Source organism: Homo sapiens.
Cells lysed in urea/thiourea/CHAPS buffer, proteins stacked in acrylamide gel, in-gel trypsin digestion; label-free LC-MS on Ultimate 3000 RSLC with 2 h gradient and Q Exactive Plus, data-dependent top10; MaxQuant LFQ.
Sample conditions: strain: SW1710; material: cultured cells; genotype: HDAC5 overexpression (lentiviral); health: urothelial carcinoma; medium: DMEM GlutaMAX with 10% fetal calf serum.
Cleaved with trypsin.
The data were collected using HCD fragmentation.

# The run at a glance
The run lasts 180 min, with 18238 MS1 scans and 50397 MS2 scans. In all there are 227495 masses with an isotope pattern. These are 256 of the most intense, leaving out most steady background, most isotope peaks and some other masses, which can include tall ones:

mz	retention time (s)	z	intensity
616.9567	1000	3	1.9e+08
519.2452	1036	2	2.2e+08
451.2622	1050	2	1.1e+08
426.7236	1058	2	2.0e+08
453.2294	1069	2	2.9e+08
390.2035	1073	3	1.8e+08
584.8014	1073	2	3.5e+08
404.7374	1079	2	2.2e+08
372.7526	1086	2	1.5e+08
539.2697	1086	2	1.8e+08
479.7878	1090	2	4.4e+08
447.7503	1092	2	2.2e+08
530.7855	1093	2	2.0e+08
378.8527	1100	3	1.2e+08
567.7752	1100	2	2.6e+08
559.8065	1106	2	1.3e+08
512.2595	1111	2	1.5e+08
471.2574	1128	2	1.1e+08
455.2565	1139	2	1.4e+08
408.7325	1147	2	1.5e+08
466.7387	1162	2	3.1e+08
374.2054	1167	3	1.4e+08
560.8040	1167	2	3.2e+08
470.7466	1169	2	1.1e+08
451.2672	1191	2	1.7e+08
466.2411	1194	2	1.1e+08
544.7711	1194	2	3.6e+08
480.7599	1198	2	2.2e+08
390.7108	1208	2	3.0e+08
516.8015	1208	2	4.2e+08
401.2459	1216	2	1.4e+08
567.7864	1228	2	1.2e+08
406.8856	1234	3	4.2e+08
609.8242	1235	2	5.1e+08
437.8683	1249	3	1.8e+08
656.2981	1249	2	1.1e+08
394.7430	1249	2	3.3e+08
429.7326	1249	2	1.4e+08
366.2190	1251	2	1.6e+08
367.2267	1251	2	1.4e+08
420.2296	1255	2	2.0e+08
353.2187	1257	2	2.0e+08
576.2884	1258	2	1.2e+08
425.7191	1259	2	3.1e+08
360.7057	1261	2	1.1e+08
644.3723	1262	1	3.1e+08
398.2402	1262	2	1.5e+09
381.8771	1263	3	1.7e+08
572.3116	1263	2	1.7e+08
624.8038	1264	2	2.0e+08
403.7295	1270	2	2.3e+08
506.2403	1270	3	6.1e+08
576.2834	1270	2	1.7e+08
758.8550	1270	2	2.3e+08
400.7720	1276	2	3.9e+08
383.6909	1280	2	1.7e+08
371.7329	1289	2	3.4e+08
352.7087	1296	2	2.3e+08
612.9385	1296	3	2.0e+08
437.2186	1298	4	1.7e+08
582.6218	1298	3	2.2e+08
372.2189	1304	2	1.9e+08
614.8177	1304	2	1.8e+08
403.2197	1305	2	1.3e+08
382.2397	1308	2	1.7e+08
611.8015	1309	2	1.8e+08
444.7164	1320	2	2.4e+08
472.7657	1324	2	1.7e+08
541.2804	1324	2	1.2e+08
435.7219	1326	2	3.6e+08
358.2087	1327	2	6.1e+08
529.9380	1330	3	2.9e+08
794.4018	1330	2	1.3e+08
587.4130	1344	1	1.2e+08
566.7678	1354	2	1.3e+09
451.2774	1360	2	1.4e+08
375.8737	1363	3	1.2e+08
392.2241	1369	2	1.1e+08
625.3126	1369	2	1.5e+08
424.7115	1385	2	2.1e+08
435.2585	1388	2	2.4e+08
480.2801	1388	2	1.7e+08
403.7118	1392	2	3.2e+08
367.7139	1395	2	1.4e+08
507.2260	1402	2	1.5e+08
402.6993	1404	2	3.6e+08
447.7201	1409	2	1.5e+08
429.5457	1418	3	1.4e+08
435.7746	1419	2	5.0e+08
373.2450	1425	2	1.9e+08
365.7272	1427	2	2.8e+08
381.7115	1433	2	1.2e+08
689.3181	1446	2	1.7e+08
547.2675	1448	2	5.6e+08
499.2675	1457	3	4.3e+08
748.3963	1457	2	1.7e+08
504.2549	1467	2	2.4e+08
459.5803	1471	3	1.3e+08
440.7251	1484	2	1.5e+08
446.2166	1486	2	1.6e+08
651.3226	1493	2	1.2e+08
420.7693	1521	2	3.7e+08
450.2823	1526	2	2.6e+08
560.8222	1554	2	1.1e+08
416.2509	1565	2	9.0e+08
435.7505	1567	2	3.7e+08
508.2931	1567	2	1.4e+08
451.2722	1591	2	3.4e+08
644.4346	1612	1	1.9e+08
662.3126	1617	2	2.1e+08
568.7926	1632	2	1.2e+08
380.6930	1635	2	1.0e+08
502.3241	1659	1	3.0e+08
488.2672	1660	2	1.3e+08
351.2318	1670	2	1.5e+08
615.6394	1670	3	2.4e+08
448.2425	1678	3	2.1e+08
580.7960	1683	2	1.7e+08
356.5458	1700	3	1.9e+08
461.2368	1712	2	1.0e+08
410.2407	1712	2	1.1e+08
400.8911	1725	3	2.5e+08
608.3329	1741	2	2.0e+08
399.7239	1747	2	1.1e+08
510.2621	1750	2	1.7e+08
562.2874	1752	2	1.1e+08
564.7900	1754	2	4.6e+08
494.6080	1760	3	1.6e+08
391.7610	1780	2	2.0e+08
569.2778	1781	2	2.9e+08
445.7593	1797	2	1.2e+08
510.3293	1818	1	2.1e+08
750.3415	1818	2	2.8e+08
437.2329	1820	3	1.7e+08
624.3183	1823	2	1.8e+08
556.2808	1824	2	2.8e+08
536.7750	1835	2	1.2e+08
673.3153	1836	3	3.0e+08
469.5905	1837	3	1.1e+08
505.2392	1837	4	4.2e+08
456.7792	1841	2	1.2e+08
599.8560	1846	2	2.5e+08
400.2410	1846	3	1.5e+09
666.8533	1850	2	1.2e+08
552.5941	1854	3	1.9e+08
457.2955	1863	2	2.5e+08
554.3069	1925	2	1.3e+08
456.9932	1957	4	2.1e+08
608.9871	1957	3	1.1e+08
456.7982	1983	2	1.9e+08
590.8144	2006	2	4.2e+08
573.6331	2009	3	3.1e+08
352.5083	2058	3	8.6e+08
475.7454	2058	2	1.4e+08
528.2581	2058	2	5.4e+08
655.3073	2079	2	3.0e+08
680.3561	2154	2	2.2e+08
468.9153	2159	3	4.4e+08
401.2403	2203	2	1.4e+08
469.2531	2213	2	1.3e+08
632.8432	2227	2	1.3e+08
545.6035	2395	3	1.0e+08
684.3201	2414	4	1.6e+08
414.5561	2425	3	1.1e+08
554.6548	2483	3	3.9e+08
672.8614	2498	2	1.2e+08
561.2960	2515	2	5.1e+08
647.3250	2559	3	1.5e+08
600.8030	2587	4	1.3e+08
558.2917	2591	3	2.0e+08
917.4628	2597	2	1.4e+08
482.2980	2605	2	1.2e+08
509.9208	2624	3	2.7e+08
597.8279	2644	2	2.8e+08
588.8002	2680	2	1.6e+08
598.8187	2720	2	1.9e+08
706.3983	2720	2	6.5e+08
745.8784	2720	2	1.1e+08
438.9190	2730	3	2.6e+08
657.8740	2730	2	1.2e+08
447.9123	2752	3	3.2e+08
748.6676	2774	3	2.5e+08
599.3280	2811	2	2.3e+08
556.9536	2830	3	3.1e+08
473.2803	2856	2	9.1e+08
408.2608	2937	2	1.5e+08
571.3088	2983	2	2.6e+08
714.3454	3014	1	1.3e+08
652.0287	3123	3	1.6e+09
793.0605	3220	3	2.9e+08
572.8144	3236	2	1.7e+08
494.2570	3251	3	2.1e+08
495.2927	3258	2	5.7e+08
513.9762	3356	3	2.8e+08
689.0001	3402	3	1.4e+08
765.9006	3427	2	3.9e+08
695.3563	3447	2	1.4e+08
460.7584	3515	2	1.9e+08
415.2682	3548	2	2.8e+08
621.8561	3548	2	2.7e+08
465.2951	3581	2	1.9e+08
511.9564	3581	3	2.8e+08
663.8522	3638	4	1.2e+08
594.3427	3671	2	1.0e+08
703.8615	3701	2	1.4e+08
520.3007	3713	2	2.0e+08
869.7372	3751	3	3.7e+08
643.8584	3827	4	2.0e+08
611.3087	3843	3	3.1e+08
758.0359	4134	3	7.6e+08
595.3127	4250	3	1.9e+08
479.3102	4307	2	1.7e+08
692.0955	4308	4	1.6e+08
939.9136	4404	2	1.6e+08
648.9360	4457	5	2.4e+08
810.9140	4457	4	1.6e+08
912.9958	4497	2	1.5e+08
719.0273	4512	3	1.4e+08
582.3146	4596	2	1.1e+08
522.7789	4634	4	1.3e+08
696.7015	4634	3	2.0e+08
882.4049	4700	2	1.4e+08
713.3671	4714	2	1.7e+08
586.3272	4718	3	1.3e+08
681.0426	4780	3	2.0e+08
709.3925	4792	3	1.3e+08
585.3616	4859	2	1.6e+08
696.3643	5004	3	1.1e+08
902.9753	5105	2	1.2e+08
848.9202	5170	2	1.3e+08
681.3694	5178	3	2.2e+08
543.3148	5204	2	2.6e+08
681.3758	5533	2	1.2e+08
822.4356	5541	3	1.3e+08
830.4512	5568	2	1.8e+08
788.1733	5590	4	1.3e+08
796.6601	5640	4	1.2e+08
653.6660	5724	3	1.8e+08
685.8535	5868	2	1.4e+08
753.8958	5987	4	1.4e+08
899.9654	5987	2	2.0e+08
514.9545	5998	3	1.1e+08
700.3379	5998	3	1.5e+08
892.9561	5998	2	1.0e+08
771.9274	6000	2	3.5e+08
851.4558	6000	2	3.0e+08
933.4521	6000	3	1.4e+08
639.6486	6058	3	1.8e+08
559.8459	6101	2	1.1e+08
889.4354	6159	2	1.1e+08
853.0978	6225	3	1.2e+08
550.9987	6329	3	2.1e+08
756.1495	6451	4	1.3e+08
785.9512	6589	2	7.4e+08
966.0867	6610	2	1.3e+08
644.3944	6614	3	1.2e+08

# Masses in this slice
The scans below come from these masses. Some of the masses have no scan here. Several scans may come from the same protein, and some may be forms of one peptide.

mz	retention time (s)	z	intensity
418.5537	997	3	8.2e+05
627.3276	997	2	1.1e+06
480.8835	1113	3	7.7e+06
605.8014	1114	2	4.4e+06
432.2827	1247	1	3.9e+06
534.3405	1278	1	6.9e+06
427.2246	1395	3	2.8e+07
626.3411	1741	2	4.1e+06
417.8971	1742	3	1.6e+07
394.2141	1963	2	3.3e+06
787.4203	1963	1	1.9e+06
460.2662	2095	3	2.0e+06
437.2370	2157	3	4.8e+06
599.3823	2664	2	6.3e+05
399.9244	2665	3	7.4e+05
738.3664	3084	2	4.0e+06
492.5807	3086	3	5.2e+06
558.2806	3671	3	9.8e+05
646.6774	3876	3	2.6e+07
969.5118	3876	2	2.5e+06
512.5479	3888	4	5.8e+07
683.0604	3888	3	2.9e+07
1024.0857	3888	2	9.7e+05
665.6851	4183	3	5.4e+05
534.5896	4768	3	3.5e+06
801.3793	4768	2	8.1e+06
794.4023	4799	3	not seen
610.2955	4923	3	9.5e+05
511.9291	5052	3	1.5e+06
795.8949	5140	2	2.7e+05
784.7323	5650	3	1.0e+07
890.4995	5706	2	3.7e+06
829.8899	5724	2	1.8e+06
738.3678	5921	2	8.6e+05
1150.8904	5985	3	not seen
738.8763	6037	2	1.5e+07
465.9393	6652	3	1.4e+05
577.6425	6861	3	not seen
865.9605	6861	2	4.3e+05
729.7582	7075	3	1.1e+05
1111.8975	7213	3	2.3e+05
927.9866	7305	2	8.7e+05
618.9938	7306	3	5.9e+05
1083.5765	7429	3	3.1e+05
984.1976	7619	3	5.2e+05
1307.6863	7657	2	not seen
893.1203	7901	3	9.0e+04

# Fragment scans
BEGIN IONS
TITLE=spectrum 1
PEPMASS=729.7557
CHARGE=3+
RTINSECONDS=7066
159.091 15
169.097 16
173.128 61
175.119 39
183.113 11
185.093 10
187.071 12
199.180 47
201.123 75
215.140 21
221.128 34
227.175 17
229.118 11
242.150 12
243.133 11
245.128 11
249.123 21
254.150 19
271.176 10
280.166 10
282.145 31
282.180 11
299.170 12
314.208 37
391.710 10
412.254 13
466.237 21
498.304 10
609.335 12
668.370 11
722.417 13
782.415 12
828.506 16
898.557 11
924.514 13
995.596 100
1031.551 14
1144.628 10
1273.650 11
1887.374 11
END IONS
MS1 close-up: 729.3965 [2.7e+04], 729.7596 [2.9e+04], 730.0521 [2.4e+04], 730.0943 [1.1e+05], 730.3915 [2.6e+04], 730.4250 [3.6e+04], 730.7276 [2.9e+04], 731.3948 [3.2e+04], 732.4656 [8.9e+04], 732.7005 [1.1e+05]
Ions assigned:
175.119,y_1
995.596,y_9
498.304,y_9^2+
299.170,b_2
412.254,b_3
668.370,b_5
782.415,b_6
282.145,b_2-NH3
271.176,a_2
282.180,internal-LPA
314.208,internal-SLL
Match: (cam)-QIIQQNPSLLPALLQQIGR - outside chance
Protein: UV excision repair protein RAD23 homolog B (RAD23B, P54727), if the peptide is right

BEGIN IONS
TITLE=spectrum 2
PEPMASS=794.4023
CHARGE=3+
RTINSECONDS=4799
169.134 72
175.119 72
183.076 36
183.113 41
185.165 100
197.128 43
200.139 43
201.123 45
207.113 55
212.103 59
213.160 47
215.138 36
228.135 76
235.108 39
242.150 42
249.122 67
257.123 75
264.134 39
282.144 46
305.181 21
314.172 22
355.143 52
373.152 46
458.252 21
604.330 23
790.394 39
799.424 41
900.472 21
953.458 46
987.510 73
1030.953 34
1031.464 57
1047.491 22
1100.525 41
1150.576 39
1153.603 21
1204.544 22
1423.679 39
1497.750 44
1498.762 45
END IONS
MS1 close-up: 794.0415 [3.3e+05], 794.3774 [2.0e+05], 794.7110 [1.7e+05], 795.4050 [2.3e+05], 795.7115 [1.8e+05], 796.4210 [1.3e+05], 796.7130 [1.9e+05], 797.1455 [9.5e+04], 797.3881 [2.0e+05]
Ions assigned:
305.181,y_3
604.330,y_6
1497.750,y_14
257.123,b_2
1100.525,b_10
201.123,y_4-NH3^2+
953.458,b_9-H2O
1498.762,y_14 13C
Match: (cam)-AQTEGINISEEALNHLGEIGTK - outside chance
Protein: RuvB-like 1 (RUVBL1, Q9Y265), if the peptide is right

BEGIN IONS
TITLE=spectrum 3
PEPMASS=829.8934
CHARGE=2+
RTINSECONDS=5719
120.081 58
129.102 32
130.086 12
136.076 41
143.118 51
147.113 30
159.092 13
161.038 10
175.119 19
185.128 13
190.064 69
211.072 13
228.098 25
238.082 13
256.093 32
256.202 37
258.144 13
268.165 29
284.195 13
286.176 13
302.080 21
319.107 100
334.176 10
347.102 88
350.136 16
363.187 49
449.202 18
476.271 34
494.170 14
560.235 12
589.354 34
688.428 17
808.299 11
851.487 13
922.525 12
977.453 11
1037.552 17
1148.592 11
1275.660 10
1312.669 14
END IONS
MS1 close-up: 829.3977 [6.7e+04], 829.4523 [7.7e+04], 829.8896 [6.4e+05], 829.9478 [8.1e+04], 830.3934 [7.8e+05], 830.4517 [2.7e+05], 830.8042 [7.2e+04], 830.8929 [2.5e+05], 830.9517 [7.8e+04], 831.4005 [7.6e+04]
Ions assigned:
147.113,y_1
363.187,y_3
476.271,y_4
589.354,y_5
688.428,y_6
851.487,y_7
922.525,y_8
1037.552,y_9
1312.669,y_11
347.102,b_2
494.170,b_3
808.299,b_6
129.102,y_1-H2O
130.086,y_1-NH3
258.144,y_2-H2O
1148.592,y_10-NH3
190.064,a_1
319.107,a_2
334.176,internal-AYV
350.136,internal-DAY
449.202,internal-DAYV
120.081,immonium F
136.076,immonium Y
Match: (cam)-C(cam)EFQDAYVLLSEK - favoured or C(cam)E(cam)FQDAYVLLSEK - outside chance
Too few site-determining ions to place the modification firmly.
Protein: 60 kDa heat shock protein, mitochondrial (HSPD1, P10809)

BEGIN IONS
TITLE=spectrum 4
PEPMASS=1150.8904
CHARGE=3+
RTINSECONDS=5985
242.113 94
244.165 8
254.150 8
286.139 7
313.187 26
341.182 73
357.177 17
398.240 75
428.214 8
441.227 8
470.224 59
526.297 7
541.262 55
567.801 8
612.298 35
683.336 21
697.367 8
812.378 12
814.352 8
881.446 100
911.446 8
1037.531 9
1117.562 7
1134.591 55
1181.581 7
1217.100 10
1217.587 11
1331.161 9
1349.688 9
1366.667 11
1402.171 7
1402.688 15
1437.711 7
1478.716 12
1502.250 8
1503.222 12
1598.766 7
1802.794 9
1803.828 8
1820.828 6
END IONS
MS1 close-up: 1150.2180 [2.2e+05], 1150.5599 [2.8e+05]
Ions assigned: no assignments
Match: unidentified

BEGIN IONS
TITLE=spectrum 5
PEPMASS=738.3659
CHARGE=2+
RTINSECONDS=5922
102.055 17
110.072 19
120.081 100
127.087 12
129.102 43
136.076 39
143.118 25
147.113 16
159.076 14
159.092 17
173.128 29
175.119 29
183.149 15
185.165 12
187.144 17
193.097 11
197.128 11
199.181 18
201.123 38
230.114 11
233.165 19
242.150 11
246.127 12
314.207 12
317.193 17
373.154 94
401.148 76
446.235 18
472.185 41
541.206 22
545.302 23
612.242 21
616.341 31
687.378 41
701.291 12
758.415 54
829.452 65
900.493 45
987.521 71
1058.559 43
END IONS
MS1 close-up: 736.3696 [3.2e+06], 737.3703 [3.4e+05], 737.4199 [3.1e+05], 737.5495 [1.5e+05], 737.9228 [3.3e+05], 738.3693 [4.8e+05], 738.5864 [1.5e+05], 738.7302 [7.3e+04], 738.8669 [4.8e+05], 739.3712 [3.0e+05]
Ions assigned:
175.119,y_1
317.193,y_3
446.235,y_4
545.302,y_5
616.341,y_6
687.378,y_7
758.415,y_8
829.452,y_9
900.493,y_10
987.521,y_11
1058.559,y_12
230.114,internal-ASA
242.150,internal-GIA
102.055,immonium E
Match: C(cam)SGIASAAAAAVEAAR - secure
Protein: Nicotinate-nucleotide pyrophosphorylase [carboxylating] (QPRT, Q15274)

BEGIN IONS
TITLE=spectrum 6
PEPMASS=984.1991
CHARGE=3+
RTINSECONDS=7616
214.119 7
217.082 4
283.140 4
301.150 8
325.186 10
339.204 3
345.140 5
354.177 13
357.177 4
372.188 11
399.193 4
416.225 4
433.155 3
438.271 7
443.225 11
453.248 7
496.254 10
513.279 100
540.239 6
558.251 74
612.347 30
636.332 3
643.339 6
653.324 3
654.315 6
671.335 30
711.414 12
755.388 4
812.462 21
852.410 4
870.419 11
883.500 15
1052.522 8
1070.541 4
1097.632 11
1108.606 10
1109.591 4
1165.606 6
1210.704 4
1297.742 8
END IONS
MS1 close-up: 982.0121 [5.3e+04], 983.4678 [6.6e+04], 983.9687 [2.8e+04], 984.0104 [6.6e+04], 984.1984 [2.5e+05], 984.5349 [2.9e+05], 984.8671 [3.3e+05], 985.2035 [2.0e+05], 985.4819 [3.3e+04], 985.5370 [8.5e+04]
Ions assigned:
416.225,y_4
513.279,y_5
612.347,y_6
711.414,y_7
812.462,y_8
883.500,y_9
1097.632,y_11
1210.704,y_12
1297.742,y_13
214.119,b_2
301.150,b_3
372.188,b_4
443.225,b_5
558.251,b_6
671.335,b_7
1108.606,b_11
496.254,y_5-NH3
283.140,b_3-H2O
354.177,b_4-H2O
540.239,b_6-H2O
653.324,b_7-H2O
643.339,a_7
217.082,internal-SE
325.186,internal-PIN
345.140,internal-SAAD
433.155,internal-SETD
438.271,internal-IPIN
Match: (cam)-VGSAADIPINISETDLSLLTATVVPPSGR - favoured
Protein: Filamin-A (FLNA, P21333), if the peptide is right

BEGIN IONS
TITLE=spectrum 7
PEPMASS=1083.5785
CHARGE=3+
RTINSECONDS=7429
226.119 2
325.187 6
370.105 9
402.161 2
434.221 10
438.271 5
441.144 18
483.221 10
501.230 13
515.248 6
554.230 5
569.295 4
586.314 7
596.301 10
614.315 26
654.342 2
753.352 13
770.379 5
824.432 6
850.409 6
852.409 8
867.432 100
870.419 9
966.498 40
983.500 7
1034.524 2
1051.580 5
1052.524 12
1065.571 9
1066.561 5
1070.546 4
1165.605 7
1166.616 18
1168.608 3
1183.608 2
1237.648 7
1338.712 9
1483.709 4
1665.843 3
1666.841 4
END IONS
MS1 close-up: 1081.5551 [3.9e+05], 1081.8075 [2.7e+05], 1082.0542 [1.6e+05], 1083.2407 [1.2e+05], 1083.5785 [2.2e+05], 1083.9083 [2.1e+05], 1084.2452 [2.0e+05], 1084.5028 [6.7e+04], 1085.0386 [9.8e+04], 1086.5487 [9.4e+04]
Ions assigned:
1066.561,y_10
501.230,b_6
614.315,b_7
1051.580,b_11
753.352,y_7-H2O
850.409,y_8-H2O
226.119,b_3-H2O
483.221,b_6-H2O
596.301,b_7-H2O
1665.843,b_17-H2O
325.187,internal-PIN
438.271,internal-IPIN
654.342,internal-PINISE
1666.841,b_17-H2O 13C
Match: VGSAADIPINISETDLSLLTATVVPPSGREEP - uncertain
Protein: Filamin-A (FLNA, P21333), if the peptide is right

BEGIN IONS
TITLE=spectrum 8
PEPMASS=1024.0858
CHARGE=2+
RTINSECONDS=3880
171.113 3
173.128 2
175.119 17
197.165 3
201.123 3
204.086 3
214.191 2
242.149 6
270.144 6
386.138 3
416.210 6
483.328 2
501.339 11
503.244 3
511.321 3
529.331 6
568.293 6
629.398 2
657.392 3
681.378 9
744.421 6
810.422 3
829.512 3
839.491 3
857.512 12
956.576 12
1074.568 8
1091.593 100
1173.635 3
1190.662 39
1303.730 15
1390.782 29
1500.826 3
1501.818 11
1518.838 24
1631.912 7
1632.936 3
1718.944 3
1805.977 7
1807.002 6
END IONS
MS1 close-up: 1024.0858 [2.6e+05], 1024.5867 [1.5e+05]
Ions assigned:
175.119,y_1
568.293,y_5
681.378,y_6
810.422,y_7
1091.593,y_10
1190.662,y_11
1303.730,y_12
1390.782,y_13
1518.838,y_14
1631.912,y_15
1718.944,y_16
1805.977,y_17
529.331,b_5
657.392,b_6
744.421,b_7
857.512,b_8
956.576,b_9
1074.568,y_10-NH3
1173.635,y_11-NH3
1500.826,y_14-H2O
1501.818,y_14-NH3
511.321,b_5-H2O
839.491,b_8-H2O
214.191,a_2
501.339,a_5
629.398,a_6
829.512,a_8
173.128,internal-IS-CO
201.123,internal-IS
242.149,internal-IQ
416.210,internal-SSIQ
Match: KISSIQSIVPALEIANAHR - secure
Protein: 60 kDa heat shock protein, mitochondrial (HSPD1, P10809)

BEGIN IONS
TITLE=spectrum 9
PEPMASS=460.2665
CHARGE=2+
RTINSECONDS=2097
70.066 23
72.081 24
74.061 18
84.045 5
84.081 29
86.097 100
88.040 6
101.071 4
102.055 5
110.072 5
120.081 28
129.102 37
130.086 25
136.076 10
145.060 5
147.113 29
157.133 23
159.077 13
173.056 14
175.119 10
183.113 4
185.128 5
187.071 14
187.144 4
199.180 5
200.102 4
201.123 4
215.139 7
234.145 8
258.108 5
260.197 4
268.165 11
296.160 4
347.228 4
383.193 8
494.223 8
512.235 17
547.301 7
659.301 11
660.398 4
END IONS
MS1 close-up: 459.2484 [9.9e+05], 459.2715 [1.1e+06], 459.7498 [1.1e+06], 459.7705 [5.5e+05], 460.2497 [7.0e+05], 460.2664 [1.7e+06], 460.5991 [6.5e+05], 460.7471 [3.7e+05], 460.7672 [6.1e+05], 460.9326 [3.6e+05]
Ions assigned:
147.113,y_1
260.197,y_2
268.165,y_4^2+
185.128,b_2
129.102,y_1-H2O
130.086,y_1-NH3
157.133,a_2
84.045,immonium E-H2O
84.081,immonium K-NH3
86.097,immonium L/I
102.055,immonium E
Match: ALAEKM(ox)LK - uncertain

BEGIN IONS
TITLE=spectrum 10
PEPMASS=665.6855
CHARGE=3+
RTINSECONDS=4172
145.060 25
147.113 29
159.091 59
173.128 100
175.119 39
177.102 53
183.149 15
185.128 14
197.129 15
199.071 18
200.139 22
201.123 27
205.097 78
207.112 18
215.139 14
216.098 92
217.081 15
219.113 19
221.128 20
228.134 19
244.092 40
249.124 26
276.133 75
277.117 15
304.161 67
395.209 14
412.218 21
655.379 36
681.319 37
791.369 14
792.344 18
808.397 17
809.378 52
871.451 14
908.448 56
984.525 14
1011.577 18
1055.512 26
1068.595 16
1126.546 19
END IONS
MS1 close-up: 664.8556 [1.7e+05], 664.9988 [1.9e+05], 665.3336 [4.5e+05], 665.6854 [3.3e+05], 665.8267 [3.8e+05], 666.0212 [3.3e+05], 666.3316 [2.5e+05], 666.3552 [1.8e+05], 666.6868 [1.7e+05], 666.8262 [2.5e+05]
Ions assigned:
147.113,y_1
655.379,y_6
871.451,y_8
244.092,b_2
145.060,a_1
216.098,a_2
Match: (cam)-DAGEGLLAVQITDPEGKPK - outside chance
Protein: Filamin-A (FLNA, P21333), if the peptide is right

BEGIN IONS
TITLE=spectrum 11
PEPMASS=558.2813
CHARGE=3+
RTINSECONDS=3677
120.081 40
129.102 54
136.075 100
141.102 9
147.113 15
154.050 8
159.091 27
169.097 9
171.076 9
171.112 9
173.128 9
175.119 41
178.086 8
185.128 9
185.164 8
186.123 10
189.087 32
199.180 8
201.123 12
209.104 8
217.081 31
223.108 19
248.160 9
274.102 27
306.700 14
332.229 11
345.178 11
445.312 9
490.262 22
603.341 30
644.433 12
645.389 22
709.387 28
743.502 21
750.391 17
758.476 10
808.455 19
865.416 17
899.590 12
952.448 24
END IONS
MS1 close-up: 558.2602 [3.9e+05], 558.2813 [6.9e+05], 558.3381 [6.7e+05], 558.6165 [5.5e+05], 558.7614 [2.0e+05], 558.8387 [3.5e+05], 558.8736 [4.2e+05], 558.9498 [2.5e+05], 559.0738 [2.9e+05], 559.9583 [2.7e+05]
Ions assigned:
175.119,y_1
490.262,y_4
603.341,y_5
209.104,b_2
120.081,immonium F
Match: AHFNLDESGVLSLDR - probable
Protein: Hypoxia up-regulated protein 1 (HYOU1, Q9Y4L1)

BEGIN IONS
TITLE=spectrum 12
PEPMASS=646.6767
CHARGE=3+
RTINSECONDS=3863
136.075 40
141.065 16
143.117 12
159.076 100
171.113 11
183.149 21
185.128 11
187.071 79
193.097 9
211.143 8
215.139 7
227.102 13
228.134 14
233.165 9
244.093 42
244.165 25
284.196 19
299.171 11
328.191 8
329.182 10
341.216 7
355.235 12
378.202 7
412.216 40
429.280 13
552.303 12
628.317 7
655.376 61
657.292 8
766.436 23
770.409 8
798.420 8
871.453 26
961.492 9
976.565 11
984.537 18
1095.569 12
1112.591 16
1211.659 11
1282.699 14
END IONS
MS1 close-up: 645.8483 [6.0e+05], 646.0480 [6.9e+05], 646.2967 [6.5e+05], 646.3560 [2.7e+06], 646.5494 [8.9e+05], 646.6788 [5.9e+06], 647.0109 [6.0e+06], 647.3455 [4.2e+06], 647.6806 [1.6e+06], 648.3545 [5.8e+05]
Ions assigned:
244.165,y_2
429.280,y_4
655.376,y_6
328.191,y_6^2+
770.409,y_7
871.453,y_8
984.537,y_9
1112.591,y_10
1211.659,y_11
1282.699,y_12
187.071,b_2
244.093,b_3
355.235,y_3-NH3
1095.569,y_10-NH3
159.076,a_2
143.117,internal-GL-CO
171.113,internal-GL
185.128,internal-LA
215.139,internal-IT
227.102,internal-PE
228.134,internal-VQ
284.196,internal-GLL
299.171,internal-AVQ
341.216,internal-VQI
412.216,internal-PEGK
Match: DAGEGLLAVQITDPEGKPK - secure
Protein: Filamin-A (FLNA, P21333)
Probably co-isolated: KHSQFIGYPITLYLEK (3+, m/z 646.36): y_4 552.303, b_5 628.317, y_6 766.436, b_7 798.420, b_8 961.492, y_8 976.565

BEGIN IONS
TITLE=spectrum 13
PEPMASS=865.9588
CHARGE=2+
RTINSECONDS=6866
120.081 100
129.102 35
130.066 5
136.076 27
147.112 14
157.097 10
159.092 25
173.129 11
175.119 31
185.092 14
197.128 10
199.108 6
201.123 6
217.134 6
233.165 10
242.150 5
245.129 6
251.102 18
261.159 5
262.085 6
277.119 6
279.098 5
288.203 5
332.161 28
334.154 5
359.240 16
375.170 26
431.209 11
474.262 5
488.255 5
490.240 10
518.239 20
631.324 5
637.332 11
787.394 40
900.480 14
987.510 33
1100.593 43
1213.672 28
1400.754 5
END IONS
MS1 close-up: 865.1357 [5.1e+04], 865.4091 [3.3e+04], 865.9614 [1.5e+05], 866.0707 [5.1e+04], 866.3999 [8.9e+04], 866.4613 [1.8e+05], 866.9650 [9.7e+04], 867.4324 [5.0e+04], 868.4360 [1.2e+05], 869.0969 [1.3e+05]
Ions assigned:
175.119,y_1
359.240,y_3
474.262,y_4
787.394,y_7
900.480,y_8
987.510,y_9
1100.593,y_10
1213.672,y_11
185.092,b_2
332.161,b_3
518.239,b_4
631.324,b_5
157.097,a_2
173.129,internal-LS-CO
201.123,internal-LS
217.134,internal-PF-CO
245.129,internal-PF
334.154,internal-FW
431.209,internal-PFW
120.081,immonium F
159.092,immonium W
Match: SPFWILSIPSEDIAR - secure
Protein: tRNA (guanine(10)-N(2))-methyltransferase TRMT11 (TRMT11, Q7Z4G4)

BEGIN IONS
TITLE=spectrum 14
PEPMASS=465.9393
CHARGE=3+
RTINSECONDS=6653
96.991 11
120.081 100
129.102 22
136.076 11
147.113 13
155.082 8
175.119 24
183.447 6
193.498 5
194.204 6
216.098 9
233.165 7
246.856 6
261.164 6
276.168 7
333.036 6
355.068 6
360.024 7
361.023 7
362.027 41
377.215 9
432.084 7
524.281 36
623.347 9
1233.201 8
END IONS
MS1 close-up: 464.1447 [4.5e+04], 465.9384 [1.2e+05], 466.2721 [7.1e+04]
Ions assigned:
175.119,y_1
276.168,y_2
377.215,y_3
524.281,y_4
623.347,y_5
216.098,b_2
120.081,immonium F
Match: SQLLFALVFTTR - favoured or SQILFALVFTTR - outside chance
The I/L forms fit the peaks equally well.
Protein: ER lumen protein-retaining receptor 2 (KDELR2, P33947) (or a close relative)

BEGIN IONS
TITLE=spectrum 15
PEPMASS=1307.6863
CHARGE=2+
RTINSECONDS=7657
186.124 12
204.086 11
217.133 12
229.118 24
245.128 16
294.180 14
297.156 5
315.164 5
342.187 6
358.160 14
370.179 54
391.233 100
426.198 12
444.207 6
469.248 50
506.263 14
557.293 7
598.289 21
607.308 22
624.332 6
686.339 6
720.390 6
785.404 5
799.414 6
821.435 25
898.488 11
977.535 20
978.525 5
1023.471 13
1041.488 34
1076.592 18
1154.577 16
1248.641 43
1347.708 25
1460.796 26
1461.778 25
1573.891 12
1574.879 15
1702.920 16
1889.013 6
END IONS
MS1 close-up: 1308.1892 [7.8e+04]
Ions assigned:
294.180,y_2
391.233,y_3
506.263,y_4
607.308,y_5
720.390,y_6
821.435,y_7
977.535,y_9
1076.592,y_10
1248.641,y_12
1347.708,y_13
1460.796,y_14
1573.891,y_15
1702.920,y_16
370.179,b_3
469.248,b_4
598.289,b_5
1041.488,b_9
1154.577,b_10
1023.471,b_9-H2O
342.187,a_3
186.124,internal-GK
217.133,internal-PF-CO
229.118,internal-VE
245.128,internal-PF
297.156,internal-EGK-H2O
315.164,internal-EGK
358.160,internal-VEE
444.207,internal-EEGK
Match: C(pyrocam)IIVEEGKEILVGDVGVTITDPFK - favoured
Protein: Destrin (DSTN, P60981), if the peptide is right

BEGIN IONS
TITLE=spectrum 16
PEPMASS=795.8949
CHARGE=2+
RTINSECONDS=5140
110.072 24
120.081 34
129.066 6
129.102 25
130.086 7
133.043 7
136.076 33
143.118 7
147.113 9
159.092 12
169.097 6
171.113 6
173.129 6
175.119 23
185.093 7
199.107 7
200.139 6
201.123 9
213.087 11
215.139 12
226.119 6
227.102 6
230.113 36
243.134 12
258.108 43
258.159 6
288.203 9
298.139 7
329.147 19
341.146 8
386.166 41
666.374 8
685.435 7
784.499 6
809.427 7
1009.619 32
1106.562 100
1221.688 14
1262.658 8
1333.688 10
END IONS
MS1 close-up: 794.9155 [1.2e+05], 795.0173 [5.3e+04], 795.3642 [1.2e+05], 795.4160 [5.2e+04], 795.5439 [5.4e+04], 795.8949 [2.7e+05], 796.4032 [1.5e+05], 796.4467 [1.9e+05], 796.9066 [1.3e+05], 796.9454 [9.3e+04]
Ions assigned:
175.119,y_1
809.427,y_6
1106.562,y_9
1262.658,y_11
1333.688,y_12
129.066,b_1
258.108,b_2
329.147,b_3
386.166,b_4
258.159,y_2-H2O
230.113,a_2
169.097,internal-PA
173.129,internal-SI-CO
201.123,internal-SI
298.139,internal-PAE
120.081,immonium F
159.092,immonium W
Match: (cam)-AEAGVPAEFSIWTR - probable
Protein: Filamin-A (FLNA, P21333)

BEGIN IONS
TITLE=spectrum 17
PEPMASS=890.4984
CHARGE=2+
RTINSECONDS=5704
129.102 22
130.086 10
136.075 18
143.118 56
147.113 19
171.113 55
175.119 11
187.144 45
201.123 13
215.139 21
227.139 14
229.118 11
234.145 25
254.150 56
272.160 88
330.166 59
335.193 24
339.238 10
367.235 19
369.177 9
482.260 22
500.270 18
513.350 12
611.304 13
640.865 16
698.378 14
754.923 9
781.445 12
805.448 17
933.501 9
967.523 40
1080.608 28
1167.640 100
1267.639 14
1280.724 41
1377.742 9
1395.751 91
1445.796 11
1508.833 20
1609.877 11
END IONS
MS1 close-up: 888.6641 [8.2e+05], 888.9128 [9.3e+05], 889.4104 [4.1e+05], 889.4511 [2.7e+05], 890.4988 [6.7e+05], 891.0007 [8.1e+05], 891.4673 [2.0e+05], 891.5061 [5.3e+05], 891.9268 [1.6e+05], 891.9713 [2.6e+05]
Ions assigned:
147.113,y_1
234.145,y_2
335.193,y_3
611.304,y_5
781.445,y_6
967.523,y_7
1080.608,y_8
1167.640,y_9
1280.724,y_10
640.865,y_10^2+
1395.751,y_11
698.378,y_11^2+
1508.833,y_12
754.923,y_12^2+
1609.877,y_13
805.448,y_13^2+
171.113,b_2
272.160,b_3
500.270,b_5
1445.796,b_12
129.102,y_1-H2O
130.086,y_1-NH3
1377.742,y_11-H2O
254.150,b_3-H2O
367.235,b_4-H2O
482.260,b_5-H2O
143.118,a_2
187.144,internal-IT-CO
201.123,internal-IS
215.139,internal-IT
229.118,internal-ID
330.166,internal-TID
Match: GITIDISLWK(me3)FETSK - probable
Protein: Elongation factor 1-alpha 1 (EEF1A1, P68104) (or a close relative)

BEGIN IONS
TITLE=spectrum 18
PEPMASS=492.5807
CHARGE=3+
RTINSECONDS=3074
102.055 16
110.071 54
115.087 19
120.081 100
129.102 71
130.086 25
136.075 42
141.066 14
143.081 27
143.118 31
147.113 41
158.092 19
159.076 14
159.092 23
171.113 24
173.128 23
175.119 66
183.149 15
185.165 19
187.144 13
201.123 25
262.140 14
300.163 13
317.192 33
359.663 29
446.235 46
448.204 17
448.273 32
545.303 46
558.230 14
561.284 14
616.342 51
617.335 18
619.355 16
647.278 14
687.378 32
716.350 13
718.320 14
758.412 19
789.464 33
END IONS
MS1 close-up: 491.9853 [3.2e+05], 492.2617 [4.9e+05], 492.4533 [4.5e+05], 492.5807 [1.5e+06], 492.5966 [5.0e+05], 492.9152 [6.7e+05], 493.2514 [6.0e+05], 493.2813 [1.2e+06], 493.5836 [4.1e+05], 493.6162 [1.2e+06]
The same neutral mass as scan 5, in a different charge state, but 47 min earlier. Recurring here: that scan's y_1, y_3, y_4, y_5, y_6, y_7 and y_8.
Ions assigned:
175.119,y_1
317.192,y_3
446.235,y_4
545.303,y_5
616.342,y_6
687.378,y_7
758.412,y_8
647.278,b_7
718.320,b_8
158.092,y_1-NH3
300.163,y_3-NH3
558.230,b_6-H2O
102.055,immonium E
Match: C(cam)SGIASAAAAAVEAAR - secure
Protein: Nicotinate-nucleotide pyrophosphorylase [carboxylating] (QPRT, Q15274)

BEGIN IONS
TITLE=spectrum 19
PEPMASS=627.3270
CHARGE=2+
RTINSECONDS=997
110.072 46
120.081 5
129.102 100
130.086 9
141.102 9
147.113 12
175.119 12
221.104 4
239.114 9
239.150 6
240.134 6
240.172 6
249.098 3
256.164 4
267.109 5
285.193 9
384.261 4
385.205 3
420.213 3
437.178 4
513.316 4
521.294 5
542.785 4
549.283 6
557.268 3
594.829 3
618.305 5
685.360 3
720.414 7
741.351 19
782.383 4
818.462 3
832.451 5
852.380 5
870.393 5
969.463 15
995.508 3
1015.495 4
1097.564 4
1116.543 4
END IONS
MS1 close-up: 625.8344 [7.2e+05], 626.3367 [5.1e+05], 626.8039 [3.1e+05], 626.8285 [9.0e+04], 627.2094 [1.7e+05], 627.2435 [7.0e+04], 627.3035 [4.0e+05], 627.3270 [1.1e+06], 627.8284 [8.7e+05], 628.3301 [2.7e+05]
Ions assigned:
147.113,y_1
420.213,y_4
557.268,y_5
741.351,y_7
870.393,y_8
969.463,y_9
1097.564,y_10
549.283,y_10^2+
285.193,b_2
384.261,b_3
130.086,y_1-NH3
852.380,y_8-H2O
129.102,a_1
437.178,internal-PSHD
110.072,immonium H
Match: (cam)-VKVEPSHDASK - probable
Protein: Filamin-A (FLNA, P21333)

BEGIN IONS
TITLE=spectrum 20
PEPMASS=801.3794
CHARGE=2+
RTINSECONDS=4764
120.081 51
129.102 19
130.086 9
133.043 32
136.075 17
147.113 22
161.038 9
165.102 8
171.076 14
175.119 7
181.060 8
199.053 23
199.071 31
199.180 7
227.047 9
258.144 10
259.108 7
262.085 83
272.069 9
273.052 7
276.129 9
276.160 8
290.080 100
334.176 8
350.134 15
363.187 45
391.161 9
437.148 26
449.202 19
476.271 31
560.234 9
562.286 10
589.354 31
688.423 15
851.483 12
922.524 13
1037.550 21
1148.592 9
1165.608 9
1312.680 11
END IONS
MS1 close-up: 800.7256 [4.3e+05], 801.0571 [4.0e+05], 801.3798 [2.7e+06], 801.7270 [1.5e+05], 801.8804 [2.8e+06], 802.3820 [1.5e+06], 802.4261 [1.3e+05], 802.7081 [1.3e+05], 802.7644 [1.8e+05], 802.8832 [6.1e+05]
Ions assigned:
147.113,y_1
363.187,y_3
476.271,y_4
589.354,y_5
688.423,y_6
851.483,y_7
922.524,y_8
1037.550,y_9
1165.608,y_10
1312.680,y_11
290.080,b_2
437.148,b_3
129.102,y_1-H2O
130.086,y_1-NH3
258.144,y_2-H2O
1148.592,y_10-NH3
272.069,b_2-H2O
133.043,a_1
262.085,a_2
334.176,internal-AYV
350.134,internal-DAY
391.161,internal-FQD
449.202,internal-DAYV
120.081,immonium F
136.075,immonium Y
Match: C(cam)EFQDAYVLLSEK - secure
Protein: 60 kDa heat shock protein, mitochondrial (HSPD1, P10809)

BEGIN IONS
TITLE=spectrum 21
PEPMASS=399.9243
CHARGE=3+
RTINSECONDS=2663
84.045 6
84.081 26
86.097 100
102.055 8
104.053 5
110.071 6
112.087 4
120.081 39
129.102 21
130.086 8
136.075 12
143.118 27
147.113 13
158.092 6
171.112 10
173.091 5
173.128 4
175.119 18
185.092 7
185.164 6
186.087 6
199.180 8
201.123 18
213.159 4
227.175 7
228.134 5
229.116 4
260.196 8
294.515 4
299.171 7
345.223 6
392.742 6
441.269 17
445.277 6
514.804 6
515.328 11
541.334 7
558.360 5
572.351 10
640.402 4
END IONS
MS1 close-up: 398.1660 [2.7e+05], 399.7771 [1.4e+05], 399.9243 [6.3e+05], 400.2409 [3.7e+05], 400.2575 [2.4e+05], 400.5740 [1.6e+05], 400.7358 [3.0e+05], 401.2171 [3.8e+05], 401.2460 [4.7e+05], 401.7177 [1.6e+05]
Ions assigned:
147.113,y_1
260.196,y_2
445.277,y_4
558.360,y_5
541.334,b_6
640.402,b_7
129.102,y_1-H2O
130.086,y_1-NH3
299.171,internal-IAN
84.081,immonium K-NH3
86.097,immonium L/I
Match: SVLAAVVIANLK - probable
Protein: Pendrin (SLC26A4, O43511)

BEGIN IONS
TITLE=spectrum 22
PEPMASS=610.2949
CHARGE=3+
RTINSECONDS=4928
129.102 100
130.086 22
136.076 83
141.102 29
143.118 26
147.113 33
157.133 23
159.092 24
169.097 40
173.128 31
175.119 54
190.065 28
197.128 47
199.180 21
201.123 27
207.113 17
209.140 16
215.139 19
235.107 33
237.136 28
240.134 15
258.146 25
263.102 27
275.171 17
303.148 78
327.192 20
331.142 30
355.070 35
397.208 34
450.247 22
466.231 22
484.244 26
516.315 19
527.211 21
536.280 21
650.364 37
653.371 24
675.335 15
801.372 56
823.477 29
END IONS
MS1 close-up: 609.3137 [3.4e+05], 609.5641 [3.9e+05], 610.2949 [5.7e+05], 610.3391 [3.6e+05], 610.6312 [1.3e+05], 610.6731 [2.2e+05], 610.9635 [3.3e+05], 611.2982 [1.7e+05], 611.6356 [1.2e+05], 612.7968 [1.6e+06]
Ions assigned:
147.113,y_1
275.171,y_2
801.372,y_7
331.142,b_2
129.102,y_1-H2O
130.086,y_1-NH3
258.146,y_2-NH3
190.065,a_1
303.148,a_2
397.208,internal-PALD
484.244,internal-PALDS
527.211,internal-PANED
Match: (cam)-C(cam)IPALDSLTPANEDQK - outside chance
Protein: 60 kDa heat shock protein, mitochondrial (HSPD1, P10809), if the peptide is right

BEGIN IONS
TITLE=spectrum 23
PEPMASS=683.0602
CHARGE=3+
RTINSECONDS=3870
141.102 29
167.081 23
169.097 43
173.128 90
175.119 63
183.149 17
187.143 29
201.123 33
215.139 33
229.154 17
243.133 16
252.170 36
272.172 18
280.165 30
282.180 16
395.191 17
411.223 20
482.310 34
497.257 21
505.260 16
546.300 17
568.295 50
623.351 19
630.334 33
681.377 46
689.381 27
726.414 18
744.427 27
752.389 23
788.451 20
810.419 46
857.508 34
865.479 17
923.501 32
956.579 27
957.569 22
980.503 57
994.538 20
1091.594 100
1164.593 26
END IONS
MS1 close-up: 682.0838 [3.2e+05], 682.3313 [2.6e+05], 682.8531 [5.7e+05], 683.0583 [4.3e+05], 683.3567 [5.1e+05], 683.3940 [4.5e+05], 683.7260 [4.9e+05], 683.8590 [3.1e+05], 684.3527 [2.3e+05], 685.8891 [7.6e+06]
The same neutral mass as scan 8, at another charge and at about the same time. Recurring here: that scan's b_7, b_8, b_9, y_1, y_5, y_6, y_7 and y_10.
Ions assigned:
175.119,y_1
497.257,y_4
568.295,y_5
681.377,y_6
810.419,y_7
923.501,y_8
994.538,y_9
1091.594,y_10
546.300,y_10^2+
744.427,b_7
857.508,b_8
956.579,b_9
726.414,b_7-H2O
282.180,internal-PAL
411.223,internal-PALE
Match: KISSIQSIVPALEIANAHR - secure
Protein: 60 kDa heat shock protein, mitochondrial (HSPD1, P10809)
Probably co-isolated: TVDNFVALATGEK (2+, m/z 682.86): b_2 201.123, y_5 505.260, y_7 689.381, y_8 788.451, y_11 1164.593

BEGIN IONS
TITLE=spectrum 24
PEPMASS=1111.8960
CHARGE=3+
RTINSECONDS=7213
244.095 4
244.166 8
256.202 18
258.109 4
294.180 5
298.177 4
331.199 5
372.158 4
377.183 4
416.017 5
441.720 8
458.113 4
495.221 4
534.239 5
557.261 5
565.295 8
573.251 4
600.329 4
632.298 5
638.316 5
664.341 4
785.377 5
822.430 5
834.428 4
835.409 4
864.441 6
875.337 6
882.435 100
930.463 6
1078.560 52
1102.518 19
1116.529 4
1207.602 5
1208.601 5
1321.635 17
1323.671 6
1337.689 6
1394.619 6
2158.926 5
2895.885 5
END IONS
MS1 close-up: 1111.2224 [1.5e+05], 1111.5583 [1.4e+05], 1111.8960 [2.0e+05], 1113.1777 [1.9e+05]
Ions assigned:
244.166,y_2
331.199,y_3
565.295,y_5
785.377,y_7
882.435,y_8
441.720,y_8^2+
1078.560,y_10
1207.602,y_11
1321.635,y_12
1323.671,b_13
864.441,y_8-H2O
632.298,b_7-H2O
930.463,b_10-H2O
294.180,internal-PVP
1208.601,y_11 13C
Match: GIFTGSSGLQIVYLSGTESLNEPVPGYSFSPK isolated at M+2 - probable
Protein: CWF19-like protein 1 (CWF19L1, Q69YN2)

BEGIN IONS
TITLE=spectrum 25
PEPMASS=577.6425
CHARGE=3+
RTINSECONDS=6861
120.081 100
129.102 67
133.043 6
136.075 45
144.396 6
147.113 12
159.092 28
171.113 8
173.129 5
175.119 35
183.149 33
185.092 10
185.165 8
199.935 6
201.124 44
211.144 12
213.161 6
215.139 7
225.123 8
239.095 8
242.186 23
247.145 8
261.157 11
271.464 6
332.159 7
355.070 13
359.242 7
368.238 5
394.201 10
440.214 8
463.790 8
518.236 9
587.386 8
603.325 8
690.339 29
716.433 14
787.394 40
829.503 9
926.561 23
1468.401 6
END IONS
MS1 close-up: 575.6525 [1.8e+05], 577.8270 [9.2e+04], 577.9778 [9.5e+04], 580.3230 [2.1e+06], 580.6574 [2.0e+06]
Same neutral mass as scan 13, in a different charge state and at about the same time. Shared peaks include scan 13's b_2, b_3, b_4, y_1, y_3 and y_7.
Ions assigned:
175.119,y_1
359.242,y_3
690.339,y_6
787.394,y_7
394.201,y_7^2+
185.092,b_2
332.159,b_3
518.236,b_4
120.081,immonium F
159.092,immonium W
Match: SPFWILSIPSEDIAR - secure
Protein: tRNA (guanine(10)-N(2))-methyltransferase TRMT11 (TRMT11, Q7Z4G4)

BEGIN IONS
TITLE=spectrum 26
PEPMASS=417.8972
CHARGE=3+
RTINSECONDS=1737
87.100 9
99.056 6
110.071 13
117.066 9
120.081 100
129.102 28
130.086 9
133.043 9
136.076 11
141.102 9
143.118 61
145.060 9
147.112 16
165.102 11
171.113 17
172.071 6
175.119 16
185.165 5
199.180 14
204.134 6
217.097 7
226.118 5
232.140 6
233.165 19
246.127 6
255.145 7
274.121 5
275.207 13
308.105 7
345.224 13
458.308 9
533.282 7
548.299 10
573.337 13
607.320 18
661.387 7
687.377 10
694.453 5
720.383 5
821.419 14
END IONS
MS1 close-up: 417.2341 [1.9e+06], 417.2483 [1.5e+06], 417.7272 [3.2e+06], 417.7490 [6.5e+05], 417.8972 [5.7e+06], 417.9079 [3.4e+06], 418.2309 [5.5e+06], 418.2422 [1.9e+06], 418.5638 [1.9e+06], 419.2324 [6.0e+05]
Ions assigned:
147.112,y_1
275.207,y_2
548.299,y_5
661.387,y_6
821.419,y_7
171.113,b_2
129.102,y_1-H2O
130.086,y_1-NH3
143.118,a_2
246.127,internal-C(cam)L-CO
274.121,internal-C(cam)L
308.105,internal-FC(cam)
120.081,immonium F
133.043,immonium C(cam)
Match: AVIFC(cam)LSADKK - secure
Protein: Destrin (DSTN, P60981)

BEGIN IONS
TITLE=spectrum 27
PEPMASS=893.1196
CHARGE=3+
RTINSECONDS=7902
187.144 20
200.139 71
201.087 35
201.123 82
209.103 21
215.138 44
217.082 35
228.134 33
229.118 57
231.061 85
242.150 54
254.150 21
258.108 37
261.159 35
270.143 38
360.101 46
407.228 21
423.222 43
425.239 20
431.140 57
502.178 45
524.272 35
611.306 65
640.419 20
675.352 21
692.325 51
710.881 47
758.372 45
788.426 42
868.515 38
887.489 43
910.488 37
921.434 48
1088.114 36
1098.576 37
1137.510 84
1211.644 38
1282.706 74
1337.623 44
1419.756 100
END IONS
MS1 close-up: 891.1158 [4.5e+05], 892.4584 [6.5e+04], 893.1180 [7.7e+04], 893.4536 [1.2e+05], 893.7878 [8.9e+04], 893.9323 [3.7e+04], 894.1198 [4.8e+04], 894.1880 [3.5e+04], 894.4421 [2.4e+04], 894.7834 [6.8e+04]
Ions assigned:
423.222,y_3
524.272,y_4
611.306,y_5
758.372,y_6
921.434,y_7
1137.510,y_9
1337.623,y_11
229.118,b_2
425.239,b_4-H2O
201.123,a_2
Match: EVLTLQETLEALSLSEYFSTFEK - probable
Protein: SEC23-interacting protein (SEC23IP, Q9Y6Y8)

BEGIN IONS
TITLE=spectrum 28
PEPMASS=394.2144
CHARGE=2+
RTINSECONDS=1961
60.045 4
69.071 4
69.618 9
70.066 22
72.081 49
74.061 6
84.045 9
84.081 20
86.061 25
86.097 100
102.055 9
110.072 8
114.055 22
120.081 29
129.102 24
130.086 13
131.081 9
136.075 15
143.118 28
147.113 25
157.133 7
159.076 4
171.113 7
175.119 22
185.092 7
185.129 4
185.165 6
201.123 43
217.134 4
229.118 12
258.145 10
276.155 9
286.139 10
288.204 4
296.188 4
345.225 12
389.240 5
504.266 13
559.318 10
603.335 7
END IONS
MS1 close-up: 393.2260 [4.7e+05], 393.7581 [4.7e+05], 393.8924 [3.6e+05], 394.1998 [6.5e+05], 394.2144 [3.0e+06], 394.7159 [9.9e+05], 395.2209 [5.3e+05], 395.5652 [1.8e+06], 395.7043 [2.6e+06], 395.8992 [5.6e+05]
Ions assigned:
147.113,y_1
276.155,y_2
389.240,y_3
504.266,y_4
603.335,y_5
114.055,b_1
185.092,b_2
129.102,y_1-H2O
130.086,y_1-NH3
258.145,y_2-H2O
86.061,a_1
143.118,internal-AV-CO
171.113,internal-AV
201.123,internal-DL-CO
229.118,internal-DL
286.139,internal-AVD
72.081,immonium V
84.045,immonium E-H2O
84.081,immonium K-NH3
86.097,immonium L/I
102.055,immonium E
Match: (ac)-AAVDLEK - secure
Protein: ATP-dependent 6-phosphofructokinase, liver type (PFKL, P17858)

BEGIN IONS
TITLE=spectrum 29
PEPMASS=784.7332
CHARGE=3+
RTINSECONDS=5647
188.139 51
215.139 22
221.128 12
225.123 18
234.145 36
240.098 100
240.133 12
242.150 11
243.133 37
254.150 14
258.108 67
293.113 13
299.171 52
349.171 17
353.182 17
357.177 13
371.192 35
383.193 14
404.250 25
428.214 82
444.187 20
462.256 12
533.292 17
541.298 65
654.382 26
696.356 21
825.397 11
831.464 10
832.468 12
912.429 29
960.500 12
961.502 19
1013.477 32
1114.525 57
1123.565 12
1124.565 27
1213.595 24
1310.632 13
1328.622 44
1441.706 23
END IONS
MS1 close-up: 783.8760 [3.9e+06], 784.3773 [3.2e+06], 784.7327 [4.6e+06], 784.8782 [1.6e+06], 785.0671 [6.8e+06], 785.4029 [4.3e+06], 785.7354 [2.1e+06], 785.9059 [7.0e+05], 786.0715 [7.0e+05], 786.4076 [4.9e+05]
Ions assigned:
404.250,y_3
533.292,y_4
696.356,y_5
825.397,y_6
912.429,y_7
1013.477,y_8
1114.525,y_9
1213.595,y_10
1328.622,y_11
1441.706,y_12
299.171,b_2
428.214,b_3
541.298,b_4
654.382,b_5
215.139,internal-EI-CO
225.123,internal-EI-H2O
240.098,internal-QE-H2O
242.150,internal-QL
243.133,internal-EI
258.108,internal-QE
293.113,internal-EY
353.182,internal-QEI-H2O
357.177,internal-QLD
371.192,internal-QEI
Match: (cam)-IQEIIEQLDVTTSEYEKEK - favoured
Protein: 60 kDa heat shock protein, mitochondrial (HSPD1, P10809), if the peptide is right

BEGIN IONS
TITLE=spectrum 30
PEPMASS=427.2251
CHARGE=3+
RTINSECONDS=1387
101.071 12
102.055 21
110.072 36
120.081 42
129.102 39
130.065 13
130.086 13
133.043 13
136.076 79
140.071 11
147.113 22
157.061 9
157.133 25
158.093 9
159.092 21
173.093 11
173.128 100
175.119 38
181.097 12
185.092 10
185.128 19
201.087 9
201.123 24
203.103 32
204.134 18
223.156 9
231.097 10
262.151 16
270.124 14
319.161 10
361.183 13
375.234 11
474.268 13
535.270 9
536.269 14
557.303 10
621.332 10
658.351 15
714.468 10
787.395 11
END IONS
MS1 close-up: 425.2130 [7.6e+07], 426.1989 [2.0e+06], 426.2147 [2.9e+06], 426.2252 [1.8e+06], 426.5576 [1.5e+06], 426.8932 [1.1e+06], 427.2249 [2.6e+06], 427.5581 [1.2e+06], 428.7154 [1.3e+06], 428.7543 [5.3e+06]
Ions assigned:
175.119,y_1
361.183,y_3
181.097,y_3^2+
474.268,y_4
158.093,y_1-NH3
102.055,immonium E
110.072,immonium H
133.043,immonium C(cam)
Match: (cam)-GPAHC(cam)LLLGER - outside chance or GPAH(cam)C(cam)LLLGER - outside chance
Too few site-determining ions to place the modification firmly.
Protein: Nicotinate-nucleotide pyrophosphorylase [carboxylating] (QPRT, Q15274), if the peptide is right

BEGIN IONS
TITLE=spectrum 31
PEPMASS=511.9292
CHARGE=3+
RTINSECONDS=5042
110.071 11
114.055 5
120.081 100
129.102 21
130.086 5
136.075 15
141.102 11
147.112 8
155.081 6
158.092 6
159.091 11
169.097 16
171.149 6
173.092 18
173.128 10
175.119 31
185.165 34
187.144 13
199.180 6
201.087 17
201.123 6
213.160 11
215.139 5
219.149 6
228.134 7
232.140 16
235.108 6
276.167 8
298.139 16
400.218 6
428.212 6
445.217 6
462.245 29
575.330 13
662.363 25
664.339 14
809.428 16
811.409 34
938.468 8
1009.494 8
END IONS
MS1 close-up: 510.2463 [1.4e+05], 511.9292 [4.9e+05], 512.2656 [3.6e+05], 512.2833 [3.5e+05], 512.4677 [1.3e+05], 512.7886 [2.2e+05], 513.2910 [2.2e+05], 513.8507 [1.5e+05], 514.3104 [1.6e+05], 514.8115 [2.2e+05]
Ions assigned:
175.119,y_1
276.167,y_2
462.245,y_3
575.330,y_4
662.363,y_5
809.428,y_6
938.468,y_7
1009.494,y_8
201.087,b_2
428.212,b_5
158.092,y_1-NH3
445.217,y_3-NH3
173.092,a_2
400.218,a_5
141.102,internal-PA-CO
169.097,internal-PA
173.128,internal-SI-CO
201.123,internal-SI
228.134,internal-AGV
235.108,internal-FS
298.139,internal-PAE
120.081,immonium F
159.091,immonium W
Match: AEAGVPAEFSIWTR - secure
Protein: Filamin-A (FLNA, P21333)

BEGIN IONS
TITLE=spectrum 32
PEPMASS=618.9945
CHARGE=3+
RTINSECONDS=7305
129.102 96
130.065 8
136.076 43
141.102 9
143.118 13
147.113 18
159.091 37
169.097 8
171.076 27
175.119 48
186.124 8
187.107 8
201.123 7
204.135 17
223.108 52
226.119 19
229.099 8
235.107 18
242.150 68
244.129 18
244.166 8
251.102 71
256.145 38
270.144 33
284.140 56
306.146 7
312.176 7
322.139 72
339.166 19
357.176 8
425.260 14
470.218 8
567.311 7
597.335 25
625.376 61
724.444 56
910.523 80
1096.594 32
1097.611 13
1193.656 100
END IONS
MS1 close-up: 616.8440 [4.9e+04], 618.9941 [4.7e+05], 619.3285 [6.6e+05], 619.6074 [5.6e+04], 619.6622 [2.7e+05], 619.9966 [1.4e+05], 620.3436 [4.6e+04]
Ions assigned:
175.119,y_1
312.176,y_2
425.260,y_3
625.376,y_5
724.444,y_6
910.523,y_7
1096.594,y_8
1193.656,y_9
597.335,y_9^2+
171.076,b_2
270.144,b_3
357.176,b_4
339.166,b_4-H2O
242.150,a_3
141.102,internal-AP-CO
169.097,internal-AP
187.107,internal-VS
201.123,internal-SL
223.108,internal-SY-CO
226.119,internal-GVS-H2O
235.107,internal-YA
244.129,internal-GVS
251.102,internal-SY
256.145,internal-PW-CO
284.140,internal-PW
306.146,internal-YAA
322.139,internal-SYA
470.218,internal-PWW
136.076,immonium Y
159.091,immonium W
Match: (ac)-AGVSYAAPWWVSLLHR - secure
Protein: Protein tweety homolog 3 (TTYH3, Q9C0H2)

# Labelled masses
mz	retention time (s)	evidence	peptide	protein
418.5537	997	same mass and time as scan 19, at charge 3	(cam)-VKVEPSHDASK	FLNA
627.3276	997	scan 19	(cam)-VKVEPSHDASK	FLNA
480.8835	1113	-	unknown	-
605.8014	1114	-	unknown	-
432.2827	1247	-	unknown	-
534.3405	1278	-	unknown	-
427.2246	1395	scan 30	(cam)-GPAHC(cam)LLLGER (only a guess)	QPRT, if the peptide is right
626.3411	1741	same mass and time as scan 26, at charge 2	AVIFC(cam)LSADKK	DSTN
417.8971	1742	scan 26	AVIFC(cam)LSADKK	DSTN
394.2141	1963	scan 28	(ac)-AAVDLEK	PFKL
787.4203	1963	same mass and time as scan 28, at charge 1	(ac)-AAVDLEK	PFKL
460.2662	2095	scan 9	ALAEKM(ox)LK (uncertain)	-
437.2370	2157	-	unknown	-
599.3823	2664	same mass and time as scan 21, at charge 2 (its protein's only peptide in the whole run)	SVLAAVVIANLK	SLC26A4 (rests on one peptide)
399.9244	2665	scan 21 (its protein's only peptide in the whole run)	SVLAAVVIANLK	SLC26A4 (rests on one peptide)
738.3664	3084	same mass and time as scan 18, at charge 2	C(cam)SGIASAAAAAVEAAR	QPRT
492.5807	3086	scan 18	C(cam)SGIASAAAAAVEAAR	QPRT
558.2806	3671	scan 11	AHFNLDESGVLSLDR	HYOU1
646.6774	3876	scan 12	DAGEGLLAVQITDPEGKPK	FLNA
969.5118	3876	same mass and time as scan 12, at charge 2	DAGEGLLAVQITDPEGKPK	FLNA
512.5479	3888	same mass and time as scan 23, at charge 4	KISSIQSIVPALEIANAHR	HSPD1
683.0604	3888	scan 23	KISSIQSIVPALEIANAHR	HSPD1
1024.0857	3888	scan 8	KISSIQSIVPALEIANAHR	HSPD1
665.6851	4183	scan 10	(cam)-DAGEGLLAVQITDPEGKPK (only a guess)	FLNA, if the peptide is right
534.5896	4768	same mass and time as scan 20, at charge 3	C(cam)EFQDAYVLLSEK	HSPD1
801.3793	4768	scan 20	C(cam)EFQDAYVLLSEK	HSPD1
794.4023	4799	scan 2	(cam)-AQTEGINISEEALNHLGEIGTK (only a guess)	RUVBL1, if the peptide is right
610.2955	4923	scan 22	(cam)-C(cam)IPALDSLTPANEDQK (only a guess)	HSPD1, if the peptide is right
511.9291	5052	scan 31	AEAGVPAEFSIWTR	FLNA
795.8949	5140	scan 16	(cam)-AEAGVPAEFSIWTR	FLNA
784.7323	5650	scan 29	(cam)-IQEIIEQLDVTTSEYEKEK (uncertain)	HSPD1, if the peptide is right
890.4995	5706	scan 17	GITIDISLWK(me3)FETSK	EEF1A1 (or a close relative)
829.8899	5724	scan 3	(cam)-C(cam)EFQDAYVLLSEK (site uncertain)	HSPD1
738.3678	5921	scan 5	C(cam)SGIASAAAAAVEAAR	QPRT
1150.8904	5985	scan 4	unknown	-
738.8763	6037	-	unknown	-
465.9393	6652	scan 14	SQLLFALVFTTR (I or L uncertain)	KDELR2 (or a close relative)
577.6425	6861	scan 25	SPFWILSIPSEDIAR	TRMT11
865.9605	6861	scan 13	SPFWILSIPSEDIAR	TRMT11
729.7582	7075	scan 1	(cam)-QIIQQNPSLLPALLQQIGR (only a guess)	RAD23B, if the peptide is right
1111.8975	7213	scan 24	GIFTGSSGLQIVYLSGTESLNEPVPGYSFSPK isolated at M+2	CWF19L1
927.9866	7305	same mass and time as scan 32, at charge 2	(ac)-AGVSYAAPWWVSLLHR	TTYH3
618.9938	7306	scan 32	(ac)-AGVSYAAPWWVSLLHR	TTYH3
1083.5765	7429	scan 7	VGSAADIPINISETDLSLLTATVVPPSGREEP (uncertain)	FLNA, if the peptide is right
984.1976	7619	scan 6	(cam)-VGSAADIPINISETDLSLLTATVVPPSGR (uncertain)	FLNA, if the peptide is right
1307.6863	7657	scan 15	C(pyrocam)IIVEEGKEILVGDVGVTITDPFK (uncertain)	DSTN, if the peptide is right
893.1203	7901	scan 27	EVLTLQETLEALSLSEYFSTFEK	SEC23IP

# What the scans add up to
- Scans 3, 8, 20 and 23: 2 peptides of 60 kDa heat shock protein, mitochondrial (HSPD1, P10809). These scans cover residues 237-268 of its 573 residues. Scans 22 and 29 may belong here too.
- Scans 12, 16, 19 and 31: 3 peptides of Filamin-A (FLNA, P21333). These scans cover residues 864-874, 1574-1592 and 2251-2264 of its 2647 residues. Scans 6, 7 and 10 may belong here too.